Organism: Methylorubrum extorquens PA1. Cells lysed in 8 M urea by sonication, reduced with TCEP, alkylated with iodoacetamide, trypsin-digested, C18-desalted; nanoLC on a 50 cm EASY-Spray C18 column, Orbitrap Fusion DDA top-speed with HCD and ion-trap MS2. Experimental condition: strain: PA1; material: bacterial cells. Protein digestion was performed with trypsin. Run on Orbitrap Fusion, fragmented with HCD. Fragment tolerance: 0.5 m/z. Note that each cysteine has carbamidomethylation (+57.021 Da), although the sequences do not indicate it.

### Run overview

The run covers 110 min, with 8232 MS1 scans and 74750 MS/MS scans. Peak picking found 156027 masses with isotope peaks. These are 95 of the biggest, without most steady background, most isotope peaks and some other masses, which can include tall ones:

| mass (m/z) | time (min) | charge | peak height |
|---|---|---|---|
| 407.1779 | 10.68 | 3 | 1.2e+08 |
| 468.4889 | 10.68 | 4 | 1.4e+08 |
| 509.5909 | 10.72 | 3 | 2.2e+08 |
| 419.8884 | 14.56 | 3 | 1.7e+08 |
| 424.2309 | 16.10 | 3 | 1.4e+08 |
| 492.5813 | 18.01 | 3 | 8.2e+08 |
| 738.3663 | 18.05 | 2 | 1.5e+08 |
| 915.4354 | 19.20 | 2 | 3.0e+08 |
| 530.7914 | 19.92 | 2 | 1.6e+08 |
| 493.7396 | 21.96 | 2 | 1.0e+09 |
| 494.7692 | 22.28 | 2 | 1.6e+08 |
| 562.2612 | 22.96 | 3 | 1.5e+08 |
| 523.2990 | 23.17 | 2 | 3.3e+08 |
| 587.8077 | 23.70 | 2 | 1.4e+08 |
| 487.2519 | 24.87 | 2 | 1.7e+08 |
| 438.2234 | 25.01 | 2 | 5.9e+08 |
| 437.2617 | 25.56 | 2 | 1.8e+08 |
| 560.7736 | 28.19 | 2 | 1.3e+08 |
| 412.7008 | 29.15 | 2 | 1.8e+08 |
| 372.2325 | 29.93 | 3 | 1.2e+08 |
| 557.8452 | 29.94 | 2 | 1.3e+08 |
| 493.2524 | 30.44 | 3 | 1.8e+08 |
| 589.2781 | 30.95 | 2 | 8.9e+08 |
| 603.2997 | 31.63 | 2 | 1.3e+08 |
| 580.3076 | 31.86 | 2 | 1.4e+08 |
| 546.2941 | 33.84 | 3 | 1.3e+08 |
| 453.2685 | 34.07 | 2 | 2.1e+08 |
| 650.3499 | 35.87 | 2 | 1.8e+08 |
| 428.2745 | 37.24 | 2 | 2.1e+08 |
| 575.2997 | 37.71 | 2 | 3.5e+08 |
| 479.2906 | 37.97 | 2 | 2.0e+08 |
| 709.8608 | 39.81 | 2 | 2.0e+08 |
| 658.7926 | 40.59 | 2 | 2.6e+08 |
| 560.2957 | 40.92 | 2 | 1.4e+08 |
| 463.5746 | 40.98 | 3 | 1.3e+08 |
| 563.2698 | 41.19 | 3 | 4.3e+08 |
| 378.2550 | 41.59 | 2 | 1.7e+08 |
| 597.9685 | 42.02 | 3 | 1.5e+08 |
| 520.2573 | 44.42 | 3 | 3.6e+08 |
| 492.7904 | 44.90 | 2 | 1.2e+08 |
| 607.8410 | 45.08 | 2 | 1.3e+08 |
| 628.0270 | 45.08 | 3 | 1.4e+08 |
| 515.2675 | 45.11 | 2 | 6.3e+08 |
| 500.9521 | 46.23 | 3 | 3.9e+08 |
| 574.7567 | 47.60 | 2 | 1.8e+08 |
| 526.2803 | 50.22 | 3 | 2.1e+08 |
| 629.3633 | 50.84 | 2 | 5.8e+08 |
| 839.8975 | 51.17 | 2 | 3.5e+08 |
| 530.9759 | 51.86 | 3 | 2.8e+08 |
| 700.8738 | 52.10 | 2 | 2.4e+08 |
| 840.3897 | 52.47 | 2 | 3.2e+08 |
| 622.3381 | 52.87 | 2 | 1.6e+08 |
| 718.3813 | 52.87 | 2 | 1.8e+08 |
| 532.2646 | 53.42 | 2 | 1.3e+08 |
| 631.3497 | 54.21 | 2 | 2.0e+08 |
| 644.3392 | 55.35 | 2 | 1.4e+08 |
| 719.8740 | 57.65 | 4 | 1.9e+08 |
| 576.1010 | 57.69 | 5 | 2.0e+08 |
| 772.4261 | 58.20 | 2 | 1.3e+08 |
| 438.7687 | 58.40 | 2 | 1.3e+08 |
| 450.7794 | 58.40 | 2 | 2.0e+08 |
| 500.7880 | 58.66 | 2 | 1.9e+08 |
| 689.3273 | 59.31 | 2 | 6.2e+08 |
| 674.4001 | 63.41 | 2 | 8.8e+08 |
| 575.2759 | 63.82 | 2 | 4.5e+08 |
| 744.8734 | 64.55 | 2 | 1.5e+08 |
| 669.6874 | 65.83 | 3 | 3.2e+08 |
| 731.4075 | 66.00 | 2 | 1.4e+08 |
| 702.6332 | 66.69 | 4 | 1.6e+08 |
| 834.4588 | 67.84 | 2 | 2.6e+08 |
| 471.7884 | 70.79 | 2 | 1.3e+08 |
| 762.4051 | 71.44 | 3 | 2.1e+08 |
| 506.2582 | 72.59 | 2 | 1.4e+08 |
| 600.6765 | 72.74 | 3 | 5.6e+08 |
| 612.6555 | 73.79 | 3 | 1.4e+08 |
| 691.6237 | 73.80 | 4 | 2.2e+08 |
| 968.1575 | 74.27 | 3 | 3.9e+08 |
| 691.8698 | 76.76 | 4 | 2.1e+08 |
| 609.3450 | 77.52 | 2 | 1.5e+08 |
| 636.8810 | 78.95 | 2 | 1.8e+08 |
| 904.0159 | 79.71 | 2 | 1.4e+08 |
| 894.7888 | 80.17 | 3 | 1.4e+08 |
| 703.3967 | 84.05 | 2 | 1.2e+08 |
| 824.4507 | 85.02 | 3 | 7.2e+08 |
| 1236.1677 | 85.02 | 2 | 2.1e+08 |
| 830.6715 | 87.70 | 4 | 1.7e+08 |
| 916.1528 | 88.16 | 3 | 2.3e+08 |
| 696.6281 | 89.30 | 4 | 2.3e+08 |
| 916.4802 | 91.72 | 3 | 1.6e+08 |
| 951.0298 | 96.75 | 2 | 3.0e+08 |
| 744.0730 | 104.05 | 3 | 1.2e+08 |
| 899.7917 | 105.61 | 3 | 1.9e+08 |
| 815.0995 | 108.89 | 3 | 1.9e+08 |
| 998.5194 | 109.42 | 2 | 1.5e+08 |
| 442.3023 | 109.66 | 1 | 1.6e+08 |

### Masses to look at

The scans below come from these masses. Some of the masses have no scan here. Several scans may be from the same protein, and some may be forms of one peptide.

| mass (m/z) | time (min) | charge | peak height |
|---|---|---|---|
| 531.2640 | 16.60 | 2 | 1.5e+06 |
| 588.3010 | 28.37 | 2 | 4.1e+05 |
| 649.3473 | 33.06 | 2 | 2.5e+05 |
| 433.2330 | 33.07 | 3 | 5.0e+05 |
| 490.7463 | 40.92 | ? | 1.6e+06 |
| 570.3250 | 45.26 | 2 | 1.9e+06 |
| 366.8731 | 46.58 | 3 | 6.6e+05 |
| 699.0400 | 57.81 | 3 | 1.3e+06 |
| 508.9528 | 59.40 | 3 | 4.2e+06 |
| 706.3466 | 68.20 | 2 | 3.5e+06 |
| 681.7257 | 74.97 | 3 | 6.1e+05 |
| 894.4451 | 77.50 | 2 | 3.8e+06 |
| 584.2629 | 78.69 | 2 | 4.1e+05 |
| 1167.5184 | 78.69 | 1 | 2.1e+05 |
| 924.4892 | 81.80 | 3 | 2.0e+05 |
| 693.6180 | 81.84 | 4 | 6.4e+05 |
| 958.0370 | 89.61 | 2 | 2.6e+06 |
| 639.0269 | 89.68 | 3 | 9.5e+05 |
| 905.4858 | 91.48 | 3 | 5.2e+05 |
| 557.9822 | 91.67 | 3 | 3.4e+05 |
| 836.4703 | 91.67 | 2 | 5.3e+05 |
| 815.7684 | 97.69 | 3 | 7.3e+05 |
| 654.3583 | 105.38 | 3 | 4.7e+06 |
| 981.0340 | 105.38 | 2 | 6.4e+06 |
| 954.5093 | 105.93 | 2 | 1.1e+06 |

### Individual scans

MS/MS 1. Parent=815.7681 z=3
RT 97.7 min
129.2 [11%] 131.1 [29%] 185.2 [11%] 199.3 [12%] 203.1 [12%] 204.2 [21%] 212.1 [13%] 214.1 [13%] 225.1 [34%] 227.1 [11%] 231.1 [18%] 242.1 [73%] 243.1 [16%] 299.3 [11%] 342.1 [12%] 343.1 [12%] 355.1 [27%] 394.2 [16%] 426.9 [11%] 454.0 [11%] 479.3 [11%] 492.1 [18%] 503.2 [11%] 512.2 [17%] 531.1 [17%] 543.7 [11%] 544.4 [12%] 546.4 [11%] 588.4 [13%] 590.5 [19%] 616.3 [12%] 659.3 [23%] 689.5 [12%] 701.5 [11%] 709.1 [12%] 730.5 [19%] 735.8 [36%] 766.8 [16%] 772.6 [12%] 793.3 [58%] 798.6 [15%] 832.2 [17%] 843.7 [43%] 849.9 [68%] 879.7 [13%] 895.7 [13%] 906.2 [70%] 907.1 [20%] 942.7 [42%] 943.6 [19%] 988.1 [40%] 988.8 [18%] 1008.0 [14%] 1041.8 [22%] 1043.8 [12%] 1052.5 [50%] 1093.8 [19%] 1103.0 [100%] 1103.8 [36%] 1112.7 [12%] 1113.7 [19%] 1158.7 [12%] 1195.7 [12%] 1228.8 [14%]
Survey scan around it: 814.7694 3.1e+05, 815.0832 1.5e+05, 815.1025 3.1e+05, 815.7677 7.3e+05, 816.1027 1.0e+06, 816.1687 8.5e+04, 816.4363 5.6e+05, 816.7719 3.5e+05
Fragment matches: 129.2 y1-H2O, 204.2 y2, 214.1 a2, 242.1 b2, 343.1 b3, 503.2 y5, 659.3 y6, 730.5 b6-H2O, 735.8 y14²⁺ or y20³⁺, 772.6 y7, 793.3 y15²⁺, 843.7 y8, 849.9 y16²⁺, 906.2 y17²⁺, 942.7 y9, 943.6 y9+i, 1041.8 y10, 1052.5 y19²⁺, 1103.0 y20²⁺, 1112.7 y11
Best hit: LQTEYLIDLEDAVVAIRSPDGK
Conf.: very strong, 99%

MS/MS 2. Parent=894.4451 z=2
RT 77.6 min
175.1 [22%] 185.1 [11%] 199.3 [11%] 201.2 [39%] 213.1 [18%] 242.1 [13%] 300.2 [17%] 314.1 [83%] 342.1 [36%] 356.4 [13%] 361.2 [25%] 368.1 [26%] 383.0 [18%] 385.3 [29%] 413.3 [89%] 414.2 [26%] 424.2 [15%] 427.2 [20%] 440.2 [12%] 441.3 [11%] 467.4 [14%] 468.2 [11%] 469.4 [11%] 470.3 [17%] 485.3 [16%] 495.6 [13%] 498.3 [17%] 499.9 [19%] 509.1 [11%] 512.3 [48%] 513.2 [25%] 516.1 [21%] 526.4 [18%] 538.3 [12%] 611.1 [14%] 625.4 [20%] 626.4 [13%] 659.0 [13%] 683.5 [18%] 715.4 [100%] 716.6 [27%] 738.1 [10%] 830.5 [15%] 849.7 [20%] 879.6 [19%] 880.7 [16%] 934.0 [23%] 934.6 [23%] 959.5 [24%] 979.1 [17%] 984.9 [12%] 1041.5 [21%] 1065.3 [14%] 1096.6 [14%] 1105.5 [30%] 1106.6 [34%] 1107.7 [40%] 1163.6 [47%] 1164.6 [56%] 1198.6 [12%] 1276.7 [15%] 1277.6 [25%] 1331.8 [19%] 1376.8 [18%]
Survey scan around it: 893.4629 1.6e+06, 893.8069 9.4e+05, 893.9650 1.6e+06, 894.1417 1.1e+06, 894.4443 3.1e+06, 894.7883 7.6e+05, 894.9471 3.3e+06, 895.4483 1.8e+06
Fragment matches: 175.1 y1, 201.2 b2, 314.1 b3, 361.2 y3, 385.3 a4, 413.3 b4, 414.2 b4+i, 512.3 b5, 625.4 b6, 715.4 y6, 738.1 y13²⁺, 830.5 y7, 959.5 y8, 1106.6 y9, 1163.6 y10, 1276.7 y11
Best hit: AELVVIGFEDPQEADR
Conf.: very strong, 99%

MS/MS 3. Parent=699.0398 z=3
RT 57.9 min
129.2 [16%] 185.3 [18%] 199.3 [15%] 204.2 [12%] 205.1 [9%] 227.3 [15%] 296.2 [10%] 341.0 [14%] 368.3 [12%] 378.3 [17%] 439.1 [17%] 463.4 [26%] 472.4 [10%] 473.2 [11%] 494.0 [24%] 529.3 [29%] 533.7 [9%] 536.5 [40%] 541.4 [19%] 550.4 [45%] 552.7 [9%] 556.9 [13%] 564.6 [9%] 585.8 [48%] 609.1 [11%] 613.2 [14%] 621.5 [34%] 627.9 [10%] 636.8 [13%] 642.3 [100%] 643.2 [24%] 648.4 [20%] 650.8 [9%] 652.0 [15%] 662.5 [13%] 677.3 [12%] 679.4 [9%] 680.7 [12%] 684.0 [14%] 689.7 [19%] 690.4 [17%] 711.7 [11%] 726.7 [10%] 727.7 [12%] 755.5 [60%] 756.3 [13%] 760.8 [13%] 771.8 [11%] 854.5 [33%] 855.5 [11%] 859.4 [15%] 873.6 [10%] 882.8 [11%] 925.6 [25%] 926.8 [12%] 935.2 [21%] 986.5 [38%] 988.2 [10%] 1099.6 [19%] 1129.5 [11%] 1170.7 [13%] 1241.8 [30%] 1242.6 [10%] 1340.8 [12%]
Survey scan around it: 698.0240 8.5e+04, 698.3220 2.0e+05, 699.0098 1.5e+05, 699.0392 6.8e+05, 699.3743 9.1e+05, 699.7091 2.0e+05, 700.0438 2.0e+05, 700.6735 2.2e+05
Fragment matches: 199.3 a2, 204.2 y2, 227.3 b2, 378.3 y7²⁺, 463.4 y9²⁺, 494.0 b8²⁺, 541.4 y5, 550.4 b9²⁺, 585.8 b10²⁺, 621.5 b11²⁺, 642.3 y6, 643.2 y6+i, 677.3 y13²⁺, 727.7 b13²⁺ or y14²⁺, 755.5 y7, 756.3 y7+i, 854.5 y8, 855.5 y8+i, 925.6 y9, 935.2 y17²⁺, 986.5 b8, 1099.6 b9, 1170.7 b10, 1241.8 b11, 1340.8 b12
Best hit: ILEERTDELAAVITAEHGK
Conf.: very strong, 99%

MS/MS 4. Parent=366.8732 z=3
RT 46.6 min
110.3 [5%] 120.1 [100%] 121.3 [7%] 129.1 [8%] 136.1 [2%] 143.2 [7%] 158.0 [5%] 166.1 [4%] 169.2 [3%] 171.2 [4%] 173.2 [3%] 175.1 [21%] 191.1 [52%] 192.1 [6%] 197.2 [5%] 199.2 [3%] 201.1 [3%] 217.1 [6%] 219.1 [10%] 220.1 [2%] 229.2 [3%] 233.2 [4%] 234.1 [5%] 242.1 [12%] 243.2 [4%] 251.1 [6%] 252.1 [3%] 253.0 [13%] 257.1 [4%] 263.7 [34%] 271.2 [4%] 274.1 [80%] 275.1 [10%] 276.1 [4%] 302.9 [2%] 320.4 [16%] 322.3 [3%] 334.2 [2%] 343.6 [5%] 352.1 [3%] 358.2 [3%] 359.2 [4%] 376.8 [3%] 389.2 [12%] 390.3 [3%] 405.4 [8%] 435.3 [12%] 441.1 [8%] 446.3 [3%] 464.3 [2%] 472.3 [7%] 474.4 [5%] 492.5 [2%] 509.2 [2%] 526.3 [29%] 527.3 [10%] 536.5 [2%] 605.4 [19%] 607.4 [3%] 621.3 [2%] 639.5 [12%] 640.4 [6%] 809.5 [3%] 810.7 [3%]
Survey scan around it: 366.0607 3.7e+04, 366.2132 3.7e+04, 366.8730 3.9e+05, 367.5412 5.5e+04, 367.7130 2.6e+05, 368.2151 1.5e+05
Fragment matches: 120.1 imm(F), 175.1 y1, 191.1 a2, 201.1 b2-H2O, 219.1 b2, 263.7 y4²⁺, 274.1 y2, 320.4 y5²⁺, 376.8 y6²⁺, 389.2 y3, 390.3 y3+i, 441.1 y8²⁺, 509.2 y4-NH3, 526.3 y4, 527.3 y4+i, 639.5 y5, 640.4 y5+i
Best hit: AFAGLLHDVR
Conf.: very strong, 99%

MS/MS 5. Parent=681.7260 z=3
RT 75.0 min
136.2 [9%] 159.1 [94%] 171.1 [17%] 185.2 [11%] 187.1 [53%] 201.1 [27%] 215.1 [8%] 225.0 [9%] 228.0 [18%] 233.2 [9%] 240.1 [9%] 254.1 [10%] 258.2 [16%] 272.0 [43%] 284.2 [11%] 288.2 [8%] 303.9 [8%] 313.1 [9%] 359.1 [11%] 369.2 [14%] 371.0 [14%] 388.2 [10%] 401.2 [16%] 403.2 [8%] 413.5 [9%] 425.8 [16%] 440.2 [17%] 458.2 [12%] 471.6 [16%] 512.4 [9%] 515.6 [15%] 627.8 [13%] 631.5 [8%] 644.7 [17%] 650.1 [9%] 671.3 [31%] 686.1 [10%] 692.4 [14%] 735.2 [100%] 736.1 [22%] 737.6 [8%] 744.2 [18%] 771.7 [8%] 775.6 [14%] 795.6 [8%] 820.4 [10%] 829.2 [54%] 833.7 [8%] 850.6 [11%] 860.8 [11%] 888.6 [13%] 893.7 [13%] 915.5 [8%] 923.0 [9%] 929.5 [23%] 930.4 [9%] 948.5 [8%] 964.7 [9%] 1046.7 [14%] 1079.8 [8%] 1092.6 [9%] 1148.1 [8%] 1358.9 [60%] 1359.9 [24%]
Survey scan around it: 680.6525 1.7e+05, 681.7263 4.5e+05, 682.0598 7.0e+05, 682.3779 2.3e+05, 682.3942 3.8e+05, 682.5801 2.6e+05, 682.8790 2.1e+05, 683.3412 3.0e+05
Fragment matches: 159.1 a2, 187.1 b2, 240.1 b3-H2O, 258.2 b3, 369.2 b4-H2O, 440.2 b5-H2O, 458.2 b5, 631.5 y11²⁺, 735.2 y13-H2O²⁺, 744.2 y13²⁺, 775.6 y6, 829.2 y15²⁺, 888.6 y7, 893.7 y16²⁺, 929.5 y17²⁺, 1046.7 y9, 1358.9 y12, 1359.9 y12+i
Best hit: SVAEAVQPNTSALFILVRK
Conf.: very strong, 99%

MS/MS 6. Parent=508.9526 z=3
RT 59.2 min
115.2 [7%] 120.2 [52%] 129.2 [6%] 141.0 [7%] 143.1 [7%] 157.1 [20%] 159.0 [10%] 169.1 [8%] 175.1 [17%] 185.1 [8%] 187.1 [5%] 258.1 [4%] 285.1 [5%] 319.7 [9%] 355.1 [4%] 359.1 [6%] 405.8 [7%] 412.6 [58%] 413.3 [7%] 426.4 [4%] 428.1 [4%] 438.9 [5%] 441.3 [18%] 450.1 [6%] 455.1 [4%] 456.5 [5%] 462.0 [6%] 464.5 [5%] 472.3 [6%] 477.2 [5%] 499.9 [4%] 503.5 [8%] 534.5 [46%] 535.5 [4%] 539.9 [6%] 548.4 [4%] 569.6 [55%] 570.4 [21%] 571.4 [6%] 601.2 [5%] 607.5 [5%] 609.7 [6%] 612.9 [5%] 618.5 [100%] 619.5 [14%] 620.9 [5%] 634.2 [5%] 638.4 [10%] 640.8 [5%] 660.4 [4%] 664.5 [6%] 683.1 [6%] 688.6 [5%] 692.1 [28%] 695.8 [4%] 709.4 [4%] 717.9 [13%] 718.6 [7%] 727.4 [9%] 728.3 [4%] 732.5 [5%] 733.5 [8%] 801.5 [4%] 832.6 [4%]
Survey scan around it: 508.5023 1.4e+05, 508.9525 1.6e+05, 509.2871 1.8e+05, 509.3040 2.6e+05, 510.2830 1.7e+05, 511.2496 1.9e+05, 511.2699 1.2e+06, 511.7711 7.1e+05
Fragment matches: 115.2 a2, 120.2 imm(F), 143.1 b2, 157.1 y1-H2O, 159.0 imm(W), 175.1 y1, 319.7 y5²⁺, 405.8 y7²⁺, 412.6 y11³⁺, 441.3 y8²⁺, 534.5 y9²⁺, 569.6 y10²⁺, 618.5 y11²⁺, 638.4 y5, 692.1 y12²⁺, 727.4 y13²⁺
Best hit: AAFPAWAATPPLRR
Conf.: very strong, 99%

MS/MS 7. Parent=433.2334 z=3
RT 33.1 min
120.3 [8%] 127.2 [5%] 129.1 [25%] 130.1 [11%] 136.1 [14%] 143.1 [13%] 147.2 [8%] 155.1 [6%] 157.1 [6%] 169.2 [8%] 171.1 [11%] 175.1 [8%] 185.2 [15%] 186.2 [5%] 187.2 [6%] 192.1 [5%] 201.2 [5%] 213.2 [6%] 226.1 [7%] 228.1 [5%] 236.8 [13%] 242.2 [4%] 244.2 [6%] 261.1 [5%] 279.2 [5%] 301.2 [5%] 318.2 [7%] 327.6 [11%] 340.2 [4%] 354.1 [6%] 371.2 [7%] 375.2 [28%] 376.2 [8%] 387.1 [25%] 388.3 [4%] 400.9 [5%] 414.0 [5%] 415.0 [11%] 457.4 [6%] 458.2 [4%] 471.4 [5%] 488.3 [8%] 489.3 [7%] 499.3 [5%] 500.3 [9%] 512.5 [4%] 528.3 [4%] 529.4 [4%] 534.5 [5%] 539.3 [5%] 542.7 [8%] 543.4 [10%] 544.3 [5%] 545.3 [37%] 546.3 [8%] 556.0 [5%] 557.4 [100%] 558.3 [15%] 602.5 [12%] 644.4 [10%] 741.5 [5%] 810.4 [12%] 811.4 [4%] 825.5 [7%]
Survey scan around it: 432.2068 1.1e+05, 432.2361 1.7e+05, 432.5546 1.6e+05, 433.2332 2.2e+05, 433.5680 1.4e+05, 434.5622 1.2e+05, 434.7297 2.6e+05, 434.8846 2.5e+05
Fragment matches: 129.1 a1 or y1-H2O, 147.2 y1, 261.1 y2, 318.2 y3, 327.6 b6²⁺, 371.2 y8²⁺, 375.2 y4, 376.2 y4+i, 387.1 b3, 388.3 b3+i, 488.3 y5, 500.3 b4, 539.3 b5-H2O, 545.3 y6, 546.3 y6+i, 557.4 b5, 558.3 b5+i, 644.4 y7, 741.5 y8, 810.4 b8, 811.4 b8+i
Best hit: RDDIGPVGLGGNK
Conf.: very strong, 99%

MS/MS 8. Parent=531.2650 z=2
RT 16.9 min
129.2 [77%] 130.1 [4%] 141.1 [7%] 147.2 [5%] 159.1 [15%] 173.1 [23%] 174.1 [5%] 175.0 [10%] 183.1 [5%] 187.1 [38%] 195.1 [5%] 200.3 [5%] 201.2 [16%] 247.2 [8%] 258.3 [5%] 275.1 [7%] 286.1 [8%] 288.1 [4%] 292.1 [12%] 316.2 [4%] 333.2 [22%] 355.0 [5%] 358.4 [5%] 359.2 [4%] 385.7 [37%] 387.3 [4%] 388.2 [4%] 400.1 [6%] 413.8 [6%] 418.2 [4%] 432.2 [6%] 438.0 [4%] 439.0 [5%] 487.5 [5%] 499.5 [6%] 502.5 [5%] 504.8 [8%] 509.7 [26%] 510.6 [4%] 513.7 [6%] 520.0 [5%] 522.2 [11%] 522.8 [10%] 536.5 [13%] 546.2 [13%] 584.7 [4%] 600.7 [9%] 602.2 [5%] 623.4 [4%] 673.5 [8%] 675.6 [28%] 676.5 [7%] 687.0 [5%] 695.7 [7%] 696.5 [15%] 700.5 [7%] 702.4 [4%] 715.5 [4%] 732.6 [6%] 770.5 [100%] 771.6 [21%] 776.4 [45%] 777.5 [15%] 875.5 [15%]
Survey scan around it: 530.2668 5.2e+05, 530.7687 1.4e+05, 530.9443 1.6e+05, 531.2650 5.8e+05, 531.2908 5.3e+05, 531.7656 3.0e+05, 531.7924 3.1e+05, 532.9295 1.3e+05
Fragment matches: 159.1 a2, 175.0 y1, 187.1 b2, 286.1 b3, 316.2 y3-NH3, 333.2 y3, 387.3 b4, 432.2 y4, 522.2 precursor-H2O²⁺, 546.2 y5, 675.6 y6, 676.5 y6+i, 776.4 y7, 777.5 y7+i, 875.5 y8
Best hit: GEVTENVGTR
Conf.: very strong, 99%

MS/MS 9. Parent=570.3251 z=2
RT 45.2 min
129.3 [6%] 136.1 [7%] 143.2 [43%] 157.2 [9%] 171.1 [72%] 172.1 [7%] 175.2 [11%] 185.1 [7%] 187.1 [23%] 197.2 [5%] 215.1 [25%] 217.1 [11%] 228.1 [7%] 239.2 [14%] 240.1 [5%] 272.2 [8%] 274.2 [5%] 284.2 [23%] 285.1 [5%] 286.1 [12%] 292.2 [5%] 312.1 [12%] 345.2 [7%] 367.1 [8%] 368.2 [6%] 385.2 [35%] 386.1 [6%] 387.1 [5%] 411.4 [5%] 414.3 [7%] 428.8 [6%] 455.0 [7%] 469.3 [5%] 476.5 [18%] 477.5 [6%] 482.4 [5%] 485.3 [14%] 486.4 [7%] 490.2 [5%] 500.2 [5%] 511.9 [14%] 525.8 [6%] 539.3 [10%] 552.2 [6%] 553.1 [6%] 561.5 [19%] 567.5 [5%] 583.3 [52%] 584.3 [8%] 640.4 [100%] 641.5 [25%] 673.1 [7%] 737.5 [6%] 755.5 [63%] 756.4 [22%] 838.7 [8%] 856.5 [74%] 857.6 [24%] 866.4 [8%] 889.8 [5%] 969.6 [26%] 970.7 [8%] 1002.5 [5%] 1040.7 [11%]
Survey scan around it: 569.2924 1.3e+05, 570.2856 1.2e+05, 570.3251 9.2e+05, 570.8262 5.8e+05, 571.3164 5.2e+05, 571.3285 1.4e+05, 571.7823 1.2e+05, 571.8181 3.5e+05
Fragment matches: 143.2 a2, 157.2 y1-H2O, 171.1 b2, 175.2 y1, 284.2 b3, 292.2 y5²⁺, 385.2 y3 or b4, 428.8 y8²⁺, 469.3 y4-NH3, 476.5 y9-H2O²⁺, 482.4 b5-H2O, 485.3 y9²⁺, 486.4 y4, 500.2 b5, 511.9 y10-H2O²⁺, 539.3 b6-H2O, 561.5 precursor-H2O²⁺, 583.3 y5, 584.3 y5+i, 640.4 y6, 641.5 y6+i, 755.5 y7, 756.4 y7+i, 856.5 y8, 857.6 y8+i, 969.6 y9, 970.7 y9+i, 1040.7 y10
Best hit: VALTDGPTPIR
Conf.: very strong, 99%

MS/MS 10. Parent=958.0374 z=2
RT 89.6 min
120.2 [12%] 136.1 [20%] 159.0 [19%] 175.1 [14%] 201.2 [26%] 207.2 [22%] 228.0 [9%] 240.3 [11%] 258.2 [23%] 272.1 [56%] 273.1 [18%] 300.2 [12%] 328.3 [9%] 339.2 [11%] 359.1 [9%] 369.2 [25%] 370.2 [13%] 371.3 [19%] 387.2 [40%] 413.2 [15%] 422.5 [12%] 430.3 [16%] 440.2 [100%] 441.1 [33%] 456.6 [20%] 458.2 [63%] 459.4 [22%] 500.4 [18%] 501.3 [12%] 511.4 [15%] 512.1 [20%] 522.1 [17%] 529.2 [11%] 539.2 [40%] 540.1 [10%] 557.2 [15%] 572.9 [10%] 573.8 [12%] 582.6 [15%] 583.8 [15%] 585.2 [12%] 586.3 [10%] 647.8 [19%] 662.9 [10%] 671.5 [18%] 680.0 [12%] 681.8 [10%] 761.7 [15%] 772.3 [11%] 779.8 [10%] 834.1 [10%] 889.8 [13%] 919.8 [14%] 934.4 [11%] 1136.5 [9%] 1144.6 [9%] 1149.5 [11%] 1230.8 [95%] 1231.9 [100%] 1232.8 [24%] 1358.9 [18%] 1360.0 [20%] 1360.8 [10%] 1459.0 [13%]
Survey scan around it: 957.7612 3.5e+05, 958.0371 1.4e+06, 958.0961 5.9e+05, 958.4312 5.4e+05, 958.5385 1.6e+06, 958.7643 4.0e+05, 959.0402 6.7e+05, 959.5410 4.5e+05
Compared with scan 5, the neutral mass is about 128.10 Da lighter. Recurring here: that scan's b3 and b5. Moved by the same mass, divided by the ion's charge: that scan's y12 to 1230.8 (y11 here), y13²⁺ to 680.0 (y12²⁺ here).
Fragment matches: 120.2 imm(F), 175.1 y1, 258.2 b3, 369.2 b4-H2O, 387.2 b4 or y3, 430.3 a5, 440.2 b5-H2O, 441.1 b5-H2O+i, 458.2 b5, 459.4 b5+i, 500.4 y4, 539.2 b6-H2O, 540.1 b6-H2O+i, 557.2 b6, 680.0 y12²⁺, 1230.8 y11, 1358.9 y12
Best hit: SVAEAVQPNTSALFILVR
Conf.: strong, 90%

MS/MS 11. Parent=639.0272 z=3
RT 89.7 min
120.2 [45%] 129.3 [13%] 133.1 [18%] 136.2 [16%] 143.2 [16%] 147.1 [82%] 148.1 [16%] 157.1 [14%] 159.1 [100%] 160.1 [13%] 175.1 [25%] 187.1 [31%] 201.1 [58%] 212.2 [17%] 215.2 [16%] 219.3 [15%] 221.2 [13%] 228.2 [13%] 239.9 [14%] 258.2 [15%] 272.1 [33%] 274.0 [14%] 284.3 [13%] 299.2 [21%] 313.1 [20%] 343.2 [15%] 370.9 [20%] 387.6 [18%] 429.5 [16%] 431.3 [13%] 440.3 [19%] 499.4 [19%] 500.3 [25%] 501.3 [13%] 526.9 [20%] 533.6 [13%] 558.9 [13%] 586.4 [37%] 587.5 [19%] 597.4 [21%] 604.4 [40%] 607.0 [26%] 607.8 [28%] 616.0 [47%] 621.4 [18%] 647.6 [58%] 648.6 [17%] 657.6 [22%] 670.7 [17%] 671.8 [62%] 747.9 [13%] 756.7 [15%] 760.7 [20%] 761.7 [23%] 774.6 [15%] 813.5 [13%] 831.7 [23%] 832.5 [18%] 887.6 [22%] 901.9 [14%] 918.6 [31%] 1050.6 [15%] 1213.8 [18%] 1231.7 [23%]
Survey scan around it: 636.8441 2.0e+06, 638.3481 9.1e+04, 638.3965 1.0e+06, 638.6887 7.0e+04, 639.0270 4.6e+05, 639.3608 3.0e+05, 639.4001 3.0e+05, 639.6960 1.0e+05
Same neutral mass as scan 10, at another charge and at about the same time. Recurring here: that scan's b3, y1 and y4.
Fragment matches: 120.2 imm(F), 157.1 y1-H2O, 159.1 a2, 175.1 y1, 187.1 b2, 258.2 b3, 274.0 y2, 499.4 b10²⁺, 500.3 y4, 616.0 y11²⁺, 647.6 y5, 648.6 y5+i, 760.7 y6, 831.7 y7, 918.6 y8
Best hit: SVAEAVQPNTSALFILVR
Conf.: very strong, 99%

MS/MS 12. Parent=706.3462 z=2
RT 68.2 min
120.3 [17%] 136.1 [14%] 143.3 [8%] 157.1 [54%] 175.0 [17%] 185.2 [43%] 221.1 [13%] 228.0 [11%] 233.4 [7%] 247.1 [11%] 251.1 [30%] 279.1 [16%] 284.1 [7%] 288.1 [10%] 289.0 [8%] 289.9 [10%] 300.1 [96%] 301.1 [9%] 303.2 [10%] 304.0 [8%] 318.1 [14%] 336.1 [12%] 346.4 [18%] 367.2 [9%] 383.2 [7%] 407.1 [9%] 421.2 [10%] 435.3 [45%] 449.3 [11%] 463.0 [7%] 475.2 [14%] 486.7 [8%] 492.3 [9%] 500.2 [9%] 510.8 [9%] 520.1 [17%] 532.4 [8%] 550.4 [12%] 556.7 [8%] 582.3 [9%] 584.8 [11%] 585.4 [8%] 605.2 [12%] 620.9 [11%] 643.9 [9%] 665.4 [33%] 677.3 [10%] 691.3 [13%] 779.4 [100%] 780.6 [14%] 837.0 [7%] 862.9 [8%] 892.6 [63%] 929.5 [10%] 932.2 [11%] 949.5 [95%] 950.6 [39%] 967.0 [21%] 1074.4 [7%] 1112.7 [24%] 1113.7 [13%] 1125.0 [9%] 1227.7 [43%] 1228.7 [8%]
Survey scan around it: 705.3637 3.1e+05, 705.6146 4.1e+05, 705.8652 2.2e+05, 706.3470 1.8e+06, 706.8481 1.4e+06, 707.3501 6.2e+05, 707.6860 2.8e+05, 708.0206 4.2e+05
Fragment matches: 120.3 imm(F), 136.1 imm(Y), 157.1 a2, 175.0 y1, 185.2 b2, 288.1 y2, 300.1 b3, 435.3 y3, 475.2 y8²⁺, 492.3 a5, 520.1 b5, 532.4 y4-H2O, 550.4 y4, 556.7 y9²⁺, 665.4 y5, 779.4 y6, 780.6 y6+i, 892.6 y7, 949.5 y8, 950.6 y8+i, 1112.7 y9, 1113.7 y9+i, 1227.7 y10, 1228.7 y10+i
Best hit: LADYGINDDFIR
Conf.: very strong, 99%

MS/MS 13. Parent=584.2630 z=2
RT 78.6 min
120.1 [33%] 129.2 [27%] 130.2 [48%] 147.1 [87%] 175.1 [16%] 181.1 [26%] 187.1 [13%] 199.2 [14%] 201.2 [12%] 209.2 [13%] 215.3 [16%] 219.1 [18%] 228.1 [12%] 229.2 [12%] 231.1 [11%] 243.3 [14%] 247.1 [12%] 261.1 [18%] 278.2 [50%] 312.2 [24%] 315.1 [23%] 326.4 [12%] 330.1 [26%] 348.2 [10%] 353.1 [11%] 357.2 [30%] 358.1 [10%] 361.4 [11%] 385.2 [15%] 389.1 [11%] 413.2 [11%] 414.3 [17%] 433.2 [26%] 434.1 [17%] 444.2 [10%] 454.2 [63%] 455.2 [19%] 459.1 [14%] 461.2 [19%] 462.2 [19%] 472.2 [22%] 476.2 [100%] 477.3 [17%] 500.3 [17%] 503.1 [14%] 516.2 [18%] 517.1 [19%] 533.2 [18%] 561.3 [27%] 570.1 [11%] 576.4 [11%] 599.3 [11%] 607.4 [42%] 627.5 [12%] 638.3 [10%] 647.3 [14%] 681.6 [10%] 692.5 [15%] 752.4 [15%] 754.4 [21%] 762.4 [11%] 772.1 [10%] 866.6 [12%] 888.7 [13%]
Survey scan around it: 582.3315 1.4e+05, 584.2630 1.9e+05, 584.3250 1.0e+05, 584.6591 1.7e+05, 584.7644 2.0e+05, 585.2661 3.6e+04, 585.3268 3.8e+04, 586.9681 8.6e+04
Fragment matches: 120.1 imm(F), 129.2 b2, 147.1 y1, 278.2 y2, 315.1 b4, 444.2 b5-H2O, 462.2 b5, 476.2 y4, 477.3 y4+i, 561.3 b6, 607.4 y5, 692.5 b7
Best hit: AGADFVMPTMQ
Conf.: very strong, 98%

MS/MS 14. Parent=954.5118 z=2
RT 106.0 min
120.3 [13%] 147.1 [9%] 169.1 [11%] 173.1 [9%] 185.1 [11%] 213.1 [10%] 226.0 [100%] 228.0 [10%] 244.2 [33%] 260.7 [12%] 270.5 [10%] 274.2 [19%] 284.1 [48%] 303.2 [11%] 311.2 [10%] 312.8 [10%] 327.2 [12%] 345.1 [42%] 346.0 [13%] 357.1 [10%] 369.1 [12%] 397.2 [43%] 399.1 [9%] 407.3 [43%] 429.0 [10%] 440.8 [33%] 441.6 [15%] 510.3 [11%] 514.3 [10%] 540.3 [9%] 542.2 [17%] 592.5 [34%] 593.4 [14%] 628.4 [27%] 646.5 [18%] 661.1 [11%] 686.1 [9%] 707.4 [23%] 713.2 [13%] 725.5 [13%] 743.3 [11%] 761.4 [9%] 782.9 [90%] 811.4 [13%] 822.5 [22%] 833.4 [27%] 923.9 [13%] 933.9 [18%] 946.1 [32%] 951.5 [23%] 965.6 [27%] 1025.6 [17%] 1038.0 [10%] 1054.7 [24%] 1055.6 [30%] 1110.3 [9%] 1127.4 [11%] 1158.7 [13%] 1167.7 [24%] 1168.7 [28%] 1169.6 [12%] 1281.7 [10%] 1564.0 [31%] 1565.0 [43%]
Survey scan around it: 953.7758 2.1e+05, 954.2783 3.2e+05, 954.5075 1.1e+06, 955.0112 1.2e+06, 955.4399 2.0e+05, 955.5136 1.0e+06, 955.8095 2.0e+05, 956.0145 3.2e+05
Fragment matches: nothing assigned
Best hit: unknown

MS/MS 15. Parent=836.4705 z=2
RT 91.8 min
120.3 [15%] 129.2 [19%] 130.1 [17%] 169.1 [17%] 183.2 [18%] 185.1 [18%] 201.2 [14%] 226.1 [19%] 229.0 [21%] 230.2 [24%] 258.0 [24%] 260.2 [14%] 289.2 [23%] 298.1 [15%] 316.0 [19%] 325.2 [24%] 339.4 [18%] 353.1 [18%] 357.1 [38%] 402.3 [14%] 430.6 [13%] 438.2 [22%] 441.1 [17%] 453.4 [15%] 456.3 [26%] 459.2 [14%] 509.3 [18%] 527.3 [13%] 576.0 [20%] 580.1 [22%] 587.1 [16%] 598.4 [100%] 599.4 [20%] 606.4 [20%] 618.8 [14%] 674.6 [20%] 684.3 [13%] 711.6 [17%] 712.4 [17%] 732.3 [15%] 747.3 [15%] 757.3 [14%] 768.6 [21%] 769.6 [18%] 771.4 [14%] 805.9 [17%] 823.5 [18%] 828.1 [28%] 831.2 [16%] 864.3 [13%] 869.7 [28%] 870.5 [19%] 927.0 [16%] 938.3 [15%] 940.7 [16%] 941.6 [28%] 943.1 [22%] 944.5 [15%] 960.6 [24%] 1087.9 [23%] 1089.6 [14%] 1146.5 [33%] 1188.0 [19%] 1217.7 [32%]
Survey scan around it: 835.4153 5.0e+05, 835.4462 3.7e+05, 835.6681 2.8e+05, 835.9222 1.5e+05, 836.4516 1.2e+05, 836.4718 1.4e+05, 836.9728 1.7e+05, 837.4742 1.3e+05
Fragment matches: 129.2 b2 or y1-H2O, 230.2 a3, 258.0 b3, 260.2 y2, 357.1 b4, 438.2 b5-H2O, 456.3 b5, 598.4 y5, 599.4 y5+i, 711.6 y6, 732.3 b7, 768.6 y7, 869.7 y8, 870.5 y8+i, 940.7 y9
Best hit: GAEVVEFATGIPQLLK
Conf.: very strong, 99%

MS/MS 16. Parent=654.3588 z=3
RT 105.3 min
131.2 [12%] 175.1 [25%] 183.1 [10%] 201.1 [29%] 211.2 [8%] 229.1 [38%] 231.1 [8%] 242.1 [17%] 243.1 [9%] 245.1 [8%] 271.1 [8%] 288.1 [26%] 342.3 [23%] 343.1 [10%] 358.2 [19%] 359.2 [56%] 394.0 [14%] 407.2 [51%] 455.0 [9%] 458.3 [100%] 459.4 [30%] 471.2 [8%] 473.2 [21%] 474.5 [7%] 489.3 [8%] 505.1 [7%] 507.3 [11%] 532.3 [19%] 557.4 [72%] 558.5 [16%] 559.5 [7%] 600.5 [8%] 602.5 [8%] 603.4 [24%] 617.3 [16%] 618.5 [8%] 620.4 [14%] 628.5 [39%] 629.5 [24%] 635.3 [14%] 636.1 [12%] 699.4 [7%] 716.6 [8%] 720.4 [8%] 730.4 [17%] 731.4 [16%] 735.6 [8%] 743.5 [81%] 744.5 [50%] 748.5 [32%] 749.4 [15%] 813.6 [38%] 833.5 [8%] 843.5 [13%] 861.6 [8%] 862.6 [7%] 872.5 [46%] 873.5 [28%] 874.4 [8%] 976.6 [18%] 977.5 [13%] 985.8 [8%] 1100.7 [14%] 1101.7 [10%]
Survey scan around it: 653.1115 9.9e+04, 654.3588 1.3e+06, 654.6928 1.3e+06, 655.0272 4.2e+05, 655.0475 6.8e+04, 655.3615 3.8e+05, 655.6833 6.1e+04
Relative to scan 1, this peptide measures about 484.23 Da lighter. Shared peaks include scan 1's b2. Shifted by that mass: scan 1's y6 to 175.1 (y1 here), y7 to 288.1 (y2 here), y8 to 359.2 (y3 here), y9 to 458.3 (y4 here), y10 to 557.4 (y5 here).
Fragment matches: 175.1 y1, 242.1 b2, 271.1 y2-NH3, 288.1 y2, 342.3 y3-NH3, 359.2 y3, 458.3 y4, 459.4 y4+i, 557.4 y5, 558.5 y5+i, 617.3 b5-H2O, 618.5 b5-H2O+i, 628.5 y6, 635.3 b5, 720.4 a6, 730.4 b6-H2O, 743.5 y7, 744.5 y7+i, 748.5 b6, 749.4 b6+i, 833.5 a7, 843.5 b7-H2O, 861.6 b7, 872.5 y8, 873.5 y8+i, 976.6 b8, 977.5 b8+i, 1100.7 y10, 1101.7 y10+i
Best hit: LQTEYLIDLEDAVVAIR
Conf.: very strong, 99%

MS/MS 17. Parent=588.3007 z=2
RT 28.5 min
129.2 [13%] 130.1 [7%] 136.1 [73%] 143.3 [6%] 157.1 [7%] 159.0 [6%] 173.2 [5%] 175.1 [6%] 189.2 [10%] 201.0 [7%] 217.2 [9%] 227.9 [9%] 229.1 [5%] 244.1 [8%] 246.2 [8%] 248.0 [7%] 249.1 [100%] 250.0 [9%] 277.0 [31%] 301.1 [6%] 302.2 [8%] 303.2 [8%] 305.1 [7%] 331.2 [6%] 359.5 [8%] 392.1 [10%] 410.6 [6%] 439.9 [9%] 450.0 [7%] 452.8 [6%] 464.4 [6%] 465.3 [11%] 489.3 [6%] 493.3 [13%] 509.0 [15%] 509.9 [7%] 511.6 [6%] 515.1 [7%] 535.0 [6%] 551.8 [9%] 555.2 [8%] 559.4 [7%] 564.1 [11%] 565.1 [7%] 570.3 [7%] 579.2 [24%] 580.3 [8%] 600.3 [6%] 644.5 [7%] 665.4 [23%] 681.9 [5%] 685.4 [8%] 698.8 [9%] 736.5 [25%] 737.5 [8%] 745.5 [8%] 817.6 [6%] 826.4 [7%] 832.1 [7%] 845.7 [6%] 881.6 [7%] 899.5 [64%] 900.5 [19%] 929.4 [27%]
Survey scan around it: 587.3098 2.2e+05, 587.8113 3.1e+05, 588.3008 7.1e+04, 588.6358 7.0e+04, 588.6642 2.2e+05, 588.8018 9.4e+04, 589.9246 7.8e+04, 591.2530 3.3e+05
Fragment matches: 129.2 y1-H2O, 249.1 a2, 277.0 b2, 305.1 y3, 392.1 y4, 439.9 b3, 493.3 y5 or b4-H2O, 564.1 y6, 579.2 precursor-H2O²⁺, 665.4 y7, 736.5 y8, 737.5 y8+i, 899.5 y9, 900.5 y9+i
Best hit: YIYATATSTGK
Conf.: very strong, 99%

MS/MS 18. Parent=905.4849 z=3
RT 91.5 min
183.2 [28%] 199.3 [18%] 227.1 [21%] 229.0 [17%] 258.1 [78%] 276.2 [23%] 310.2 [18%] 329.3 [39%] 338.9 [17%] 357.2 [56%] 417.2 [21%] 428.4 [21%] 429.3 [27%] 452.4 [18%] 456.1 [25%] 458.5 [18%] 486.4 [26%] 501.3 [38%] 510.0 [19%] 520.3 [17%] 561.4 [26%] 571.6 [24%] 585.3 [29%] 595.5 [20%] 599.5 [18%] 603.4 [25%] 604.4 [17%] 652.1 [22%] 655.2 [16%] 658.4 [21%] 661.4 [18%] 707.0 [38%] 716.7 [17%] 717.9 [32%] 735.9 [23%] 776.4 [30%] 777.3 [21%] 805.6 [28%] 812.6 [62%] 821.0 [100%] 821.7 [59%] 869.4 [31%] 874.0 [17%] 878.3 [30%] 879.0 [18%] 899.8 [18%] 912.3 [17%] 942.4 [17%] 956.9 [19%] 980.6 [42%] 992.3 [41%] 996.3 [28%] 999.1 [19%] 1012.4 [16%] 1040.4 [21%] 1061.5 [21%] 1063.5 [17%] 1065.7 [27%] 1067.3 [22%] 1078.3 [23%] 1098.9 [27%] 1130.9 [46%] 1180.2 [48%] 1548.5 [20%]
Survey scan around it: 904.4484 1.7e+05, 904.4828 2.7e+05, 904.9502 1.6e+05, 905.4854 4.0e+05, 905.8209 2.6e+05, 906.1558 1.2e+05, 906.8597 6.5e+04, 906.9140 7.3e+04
Compared with scan 15, this peptide measures about 1042.51 Da heavier. Shared peaks include scan 15's b3, b4 and b5.
Fragment matches: 258.1 b3, 276.2 y2, 357.2 b4, 456.1 b5, 585.3 b6, 595.5 y11²⁺, 652.1 y12²⁺, 658.4 y6-NH3, 707.0 b14²⁺, 776.4 y7, 821.0 y15²⁺, 899.8 precursor-H2O³⁺, 956.9 y18²⁺, 992.3 y19²⁺, 1061.5 y10, 1065.7 y20²⁺
Best hit: GAEVVEFATGIPQLLKGEVTENVGTR
Conf.: strong, 90%

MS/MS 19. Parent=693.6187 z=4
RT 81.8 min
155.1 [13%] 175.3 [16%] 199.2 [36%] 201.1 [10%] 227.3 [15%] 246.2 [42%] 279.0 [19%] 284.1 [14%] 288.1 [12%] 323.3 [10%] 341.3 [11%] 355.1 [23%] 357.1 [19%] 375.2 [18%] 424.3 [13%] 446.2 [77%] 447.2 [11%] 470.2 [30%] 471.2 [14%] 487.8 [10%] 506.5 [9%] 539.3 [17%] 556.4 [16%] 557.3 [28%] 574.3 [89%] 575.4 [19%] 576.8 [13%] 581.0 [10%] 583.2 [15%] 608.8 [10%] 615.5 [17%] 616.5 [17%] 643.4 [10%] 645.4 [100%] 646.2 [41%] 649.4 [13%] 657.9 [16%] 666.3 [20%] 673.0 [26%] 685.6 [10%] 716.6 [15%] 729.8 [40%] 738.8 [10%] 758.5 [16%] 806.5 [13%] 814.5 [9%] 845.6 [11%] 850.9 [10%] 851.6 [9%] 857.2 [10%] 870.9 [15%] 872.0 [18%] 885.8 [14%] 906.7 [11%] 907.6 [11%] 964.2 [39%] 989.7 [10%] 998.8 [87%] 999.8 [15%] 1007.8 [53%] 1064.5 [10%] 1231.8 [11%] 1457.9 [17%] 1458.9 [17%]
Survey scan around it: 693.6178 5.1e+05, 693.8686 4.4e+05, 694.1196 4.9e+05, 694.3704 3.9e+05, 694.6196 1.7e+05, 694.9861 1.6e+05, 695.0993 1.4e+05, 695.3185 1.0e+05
Fragment matches: 175.3 y1, 199.2 a2, 227.3 b2, 246.2 y2, 323.3 y6²⁺, 355.1 b3, 375.2 y3, 446.2 y4, 447.2 y4+i, 470.2 b4, 557.3 y5-NH3, 574.3 y5, 575.4 y5+i, 616.5 b11²⁺, 645.4 y6, 646.2 y6+i, 657.9 y13²⁺, 673.0 b12²⁺, 729.8 b13²⁺, 758.5 y7, 806.5 b15²⁺ or y23³⁺, 845.6 y8, 870.9 b16²⁺, 906.7 b17²⁺, 964.2 b18²⁺, 1007.8 b19²⁺, 1064.5 b20²⁺, 1231.8 b11, 1457.9 b13, 1458.9 b13+i
Best hit: LLQDLFGAHVHLLPGEADSLAQAEAR
Conf.: very strong, 99%

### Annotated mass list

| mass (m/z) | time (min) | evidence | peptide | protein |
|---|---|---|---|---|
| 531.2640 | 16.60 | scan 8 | GEVTENVGTR | methylmalonate-semialdehyde dehydrogenase (CoA acylating) (B7KRV9) |
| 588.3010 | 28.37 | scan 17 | YIYATATSTGK | methylmalonate-semialdehyde dehydrogenase (CoA acylating) (B7KRV9) |
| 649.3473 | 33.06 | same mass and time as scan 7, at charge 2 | RDDIGPVGLGGNK | Pyridoxal-5'-phosphate-dependent protein beta subunit (B7L2J1) |
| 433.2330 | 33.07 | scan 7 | RDDIGPVGLGGNK | Pyridoxal-5'-phosphate-dependent protein beta subunit (B7L2J1) |
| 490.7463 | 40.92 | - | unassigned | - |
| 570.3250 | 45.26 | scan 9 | VALTDGPTPIR | Pyridoxal-5'-phosphate-dependent protein beta subunit (B7L2J1) |
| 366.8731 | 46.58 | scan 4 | AFAGLLHDVR | Pyridoxal-5'-phosphate-dependent protein beta subunit (B7L2J1) |
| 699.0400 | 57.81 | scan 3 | ILEERTDELAAVITAEHGK | methylmalonate-semialdehyde dehydrogenase (CoA acylating) (B7KRV9) |
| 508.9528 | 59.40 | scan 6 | AAFPAWAATPPLRR | methylmalonate-semialdehyde dehydrogenase (CoA acylating) (B7KRV9) |
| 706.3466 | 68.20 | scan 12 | LADYGINDDFIR | Membrane protein of uknown function UCP014873 (A0A2N9AW09) |
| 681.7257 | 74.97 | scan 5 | SVAEAVQPNTSALFILVRK | Membrane protein of uknown function UCP014873 (A0A2N9AW09) |
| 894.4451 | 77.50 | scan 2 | AELVVIGFEDPQEADR | Membrane protein of uknown function UCP014873 (A0A2N9AW09) |
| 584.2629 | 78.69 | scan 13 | AGADFVMPTMQ | methylmalonate-semialdehyde dehydrogenase (CoA acylating) (B7KRV9) |
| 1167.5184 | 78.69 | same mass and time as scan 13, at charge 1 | AGADFVMPTMQ | methylmalonate-semialdehyde dehydrogenase (CoA acylating) (B7KRV9) |
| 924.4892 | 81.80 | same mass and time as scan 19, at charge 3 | LLQDLFGAHVHLLPGEADSLAQAEAR | Pyridoxal-5'-phosphate-dependent protein beta subunit (B7L2J1) |
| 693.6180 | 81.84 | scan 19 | LLQDLFGAHVHLLPGEADSLAQAEAR | Pyridoxal-5'-phosphate-dependent protein beta subunit (B7L2J1) |
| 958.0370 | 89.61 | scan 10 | SVAEAVQPNTSALFILVR | Membrane protein of uknown function UCP014873 (A0A2N9AW09) |
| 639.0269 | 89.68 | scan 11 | SVAEAVQPNTSALFILVR | Membrane protein of uknown function UCP014873 (A0A2N9AW09) |
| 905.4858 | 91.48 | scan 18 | GAEVVEFATGIPQLLKGEVTENVGTR | methylmalonate-semialdehyde dehydrogenase (CoA acylating) (B7KRV9) |
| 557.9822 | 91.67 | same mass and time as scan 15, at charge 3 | GAEVVEFATGIPQLLK | methylmalonate-semialdehyde dehydrogenase (CoA acylating) (B7KRV9) |
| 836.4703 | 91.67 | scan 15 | GAEVVEFATGIPQLLK | methylmalonate-semialdehyde dehydrogenase (CoA acylating) (B7KRV9) |
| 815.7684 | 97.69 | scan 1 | LQTEYLIDLEDAVVAIRSPDGK | Membrane protein of uknown function UCP014873 (A0A2N9AW09) |
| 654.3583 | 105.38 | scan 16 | LQTEYLIDLEDAVVAIR | Membrane protein of uknown function UCP014873 (A0A2N9AW09) |
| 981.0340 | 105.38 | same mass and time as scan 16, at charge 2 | LQTEYLIDLEDAVVAIR | Membrane protein of uknown function UCP014873 (A0A2N9AW09) |
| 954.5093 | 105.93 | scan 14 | unassigned | - |

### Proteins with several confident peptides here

- Scans 1, 2, 5, 10, 11, 12 and 16: 6 peptides of Membrane protein of uknown function UCP014873 (TK0001_4944, A0A2N9AW09, Methylorubrum extorquens). These scans cover residues 9-24, 32-53 and 109-139 of its 209 residues.
- Scans 3, 6, 8, 13, 15, 17 and 18: 7 peptides of methylmalonate-semialdehyde dehydrogenase (CoA acylating) (Mchl_1444, B7KRV9, Methylorubrum extorquens). These scans cover residues 53-66, 76-94, 106-131, 233-243 and 489-499 of its 499 residues.
- Scans 4, 7, 9 and 19: 4 peptides of Pyridoxal-5'-phosphate-dependent protein beta subunit (Mchl_2636, B7L2J1, Methylorubrum extorquens). These scans cover residues 9-19, 41-53, 119-144 and 298-307 of its 335 residues.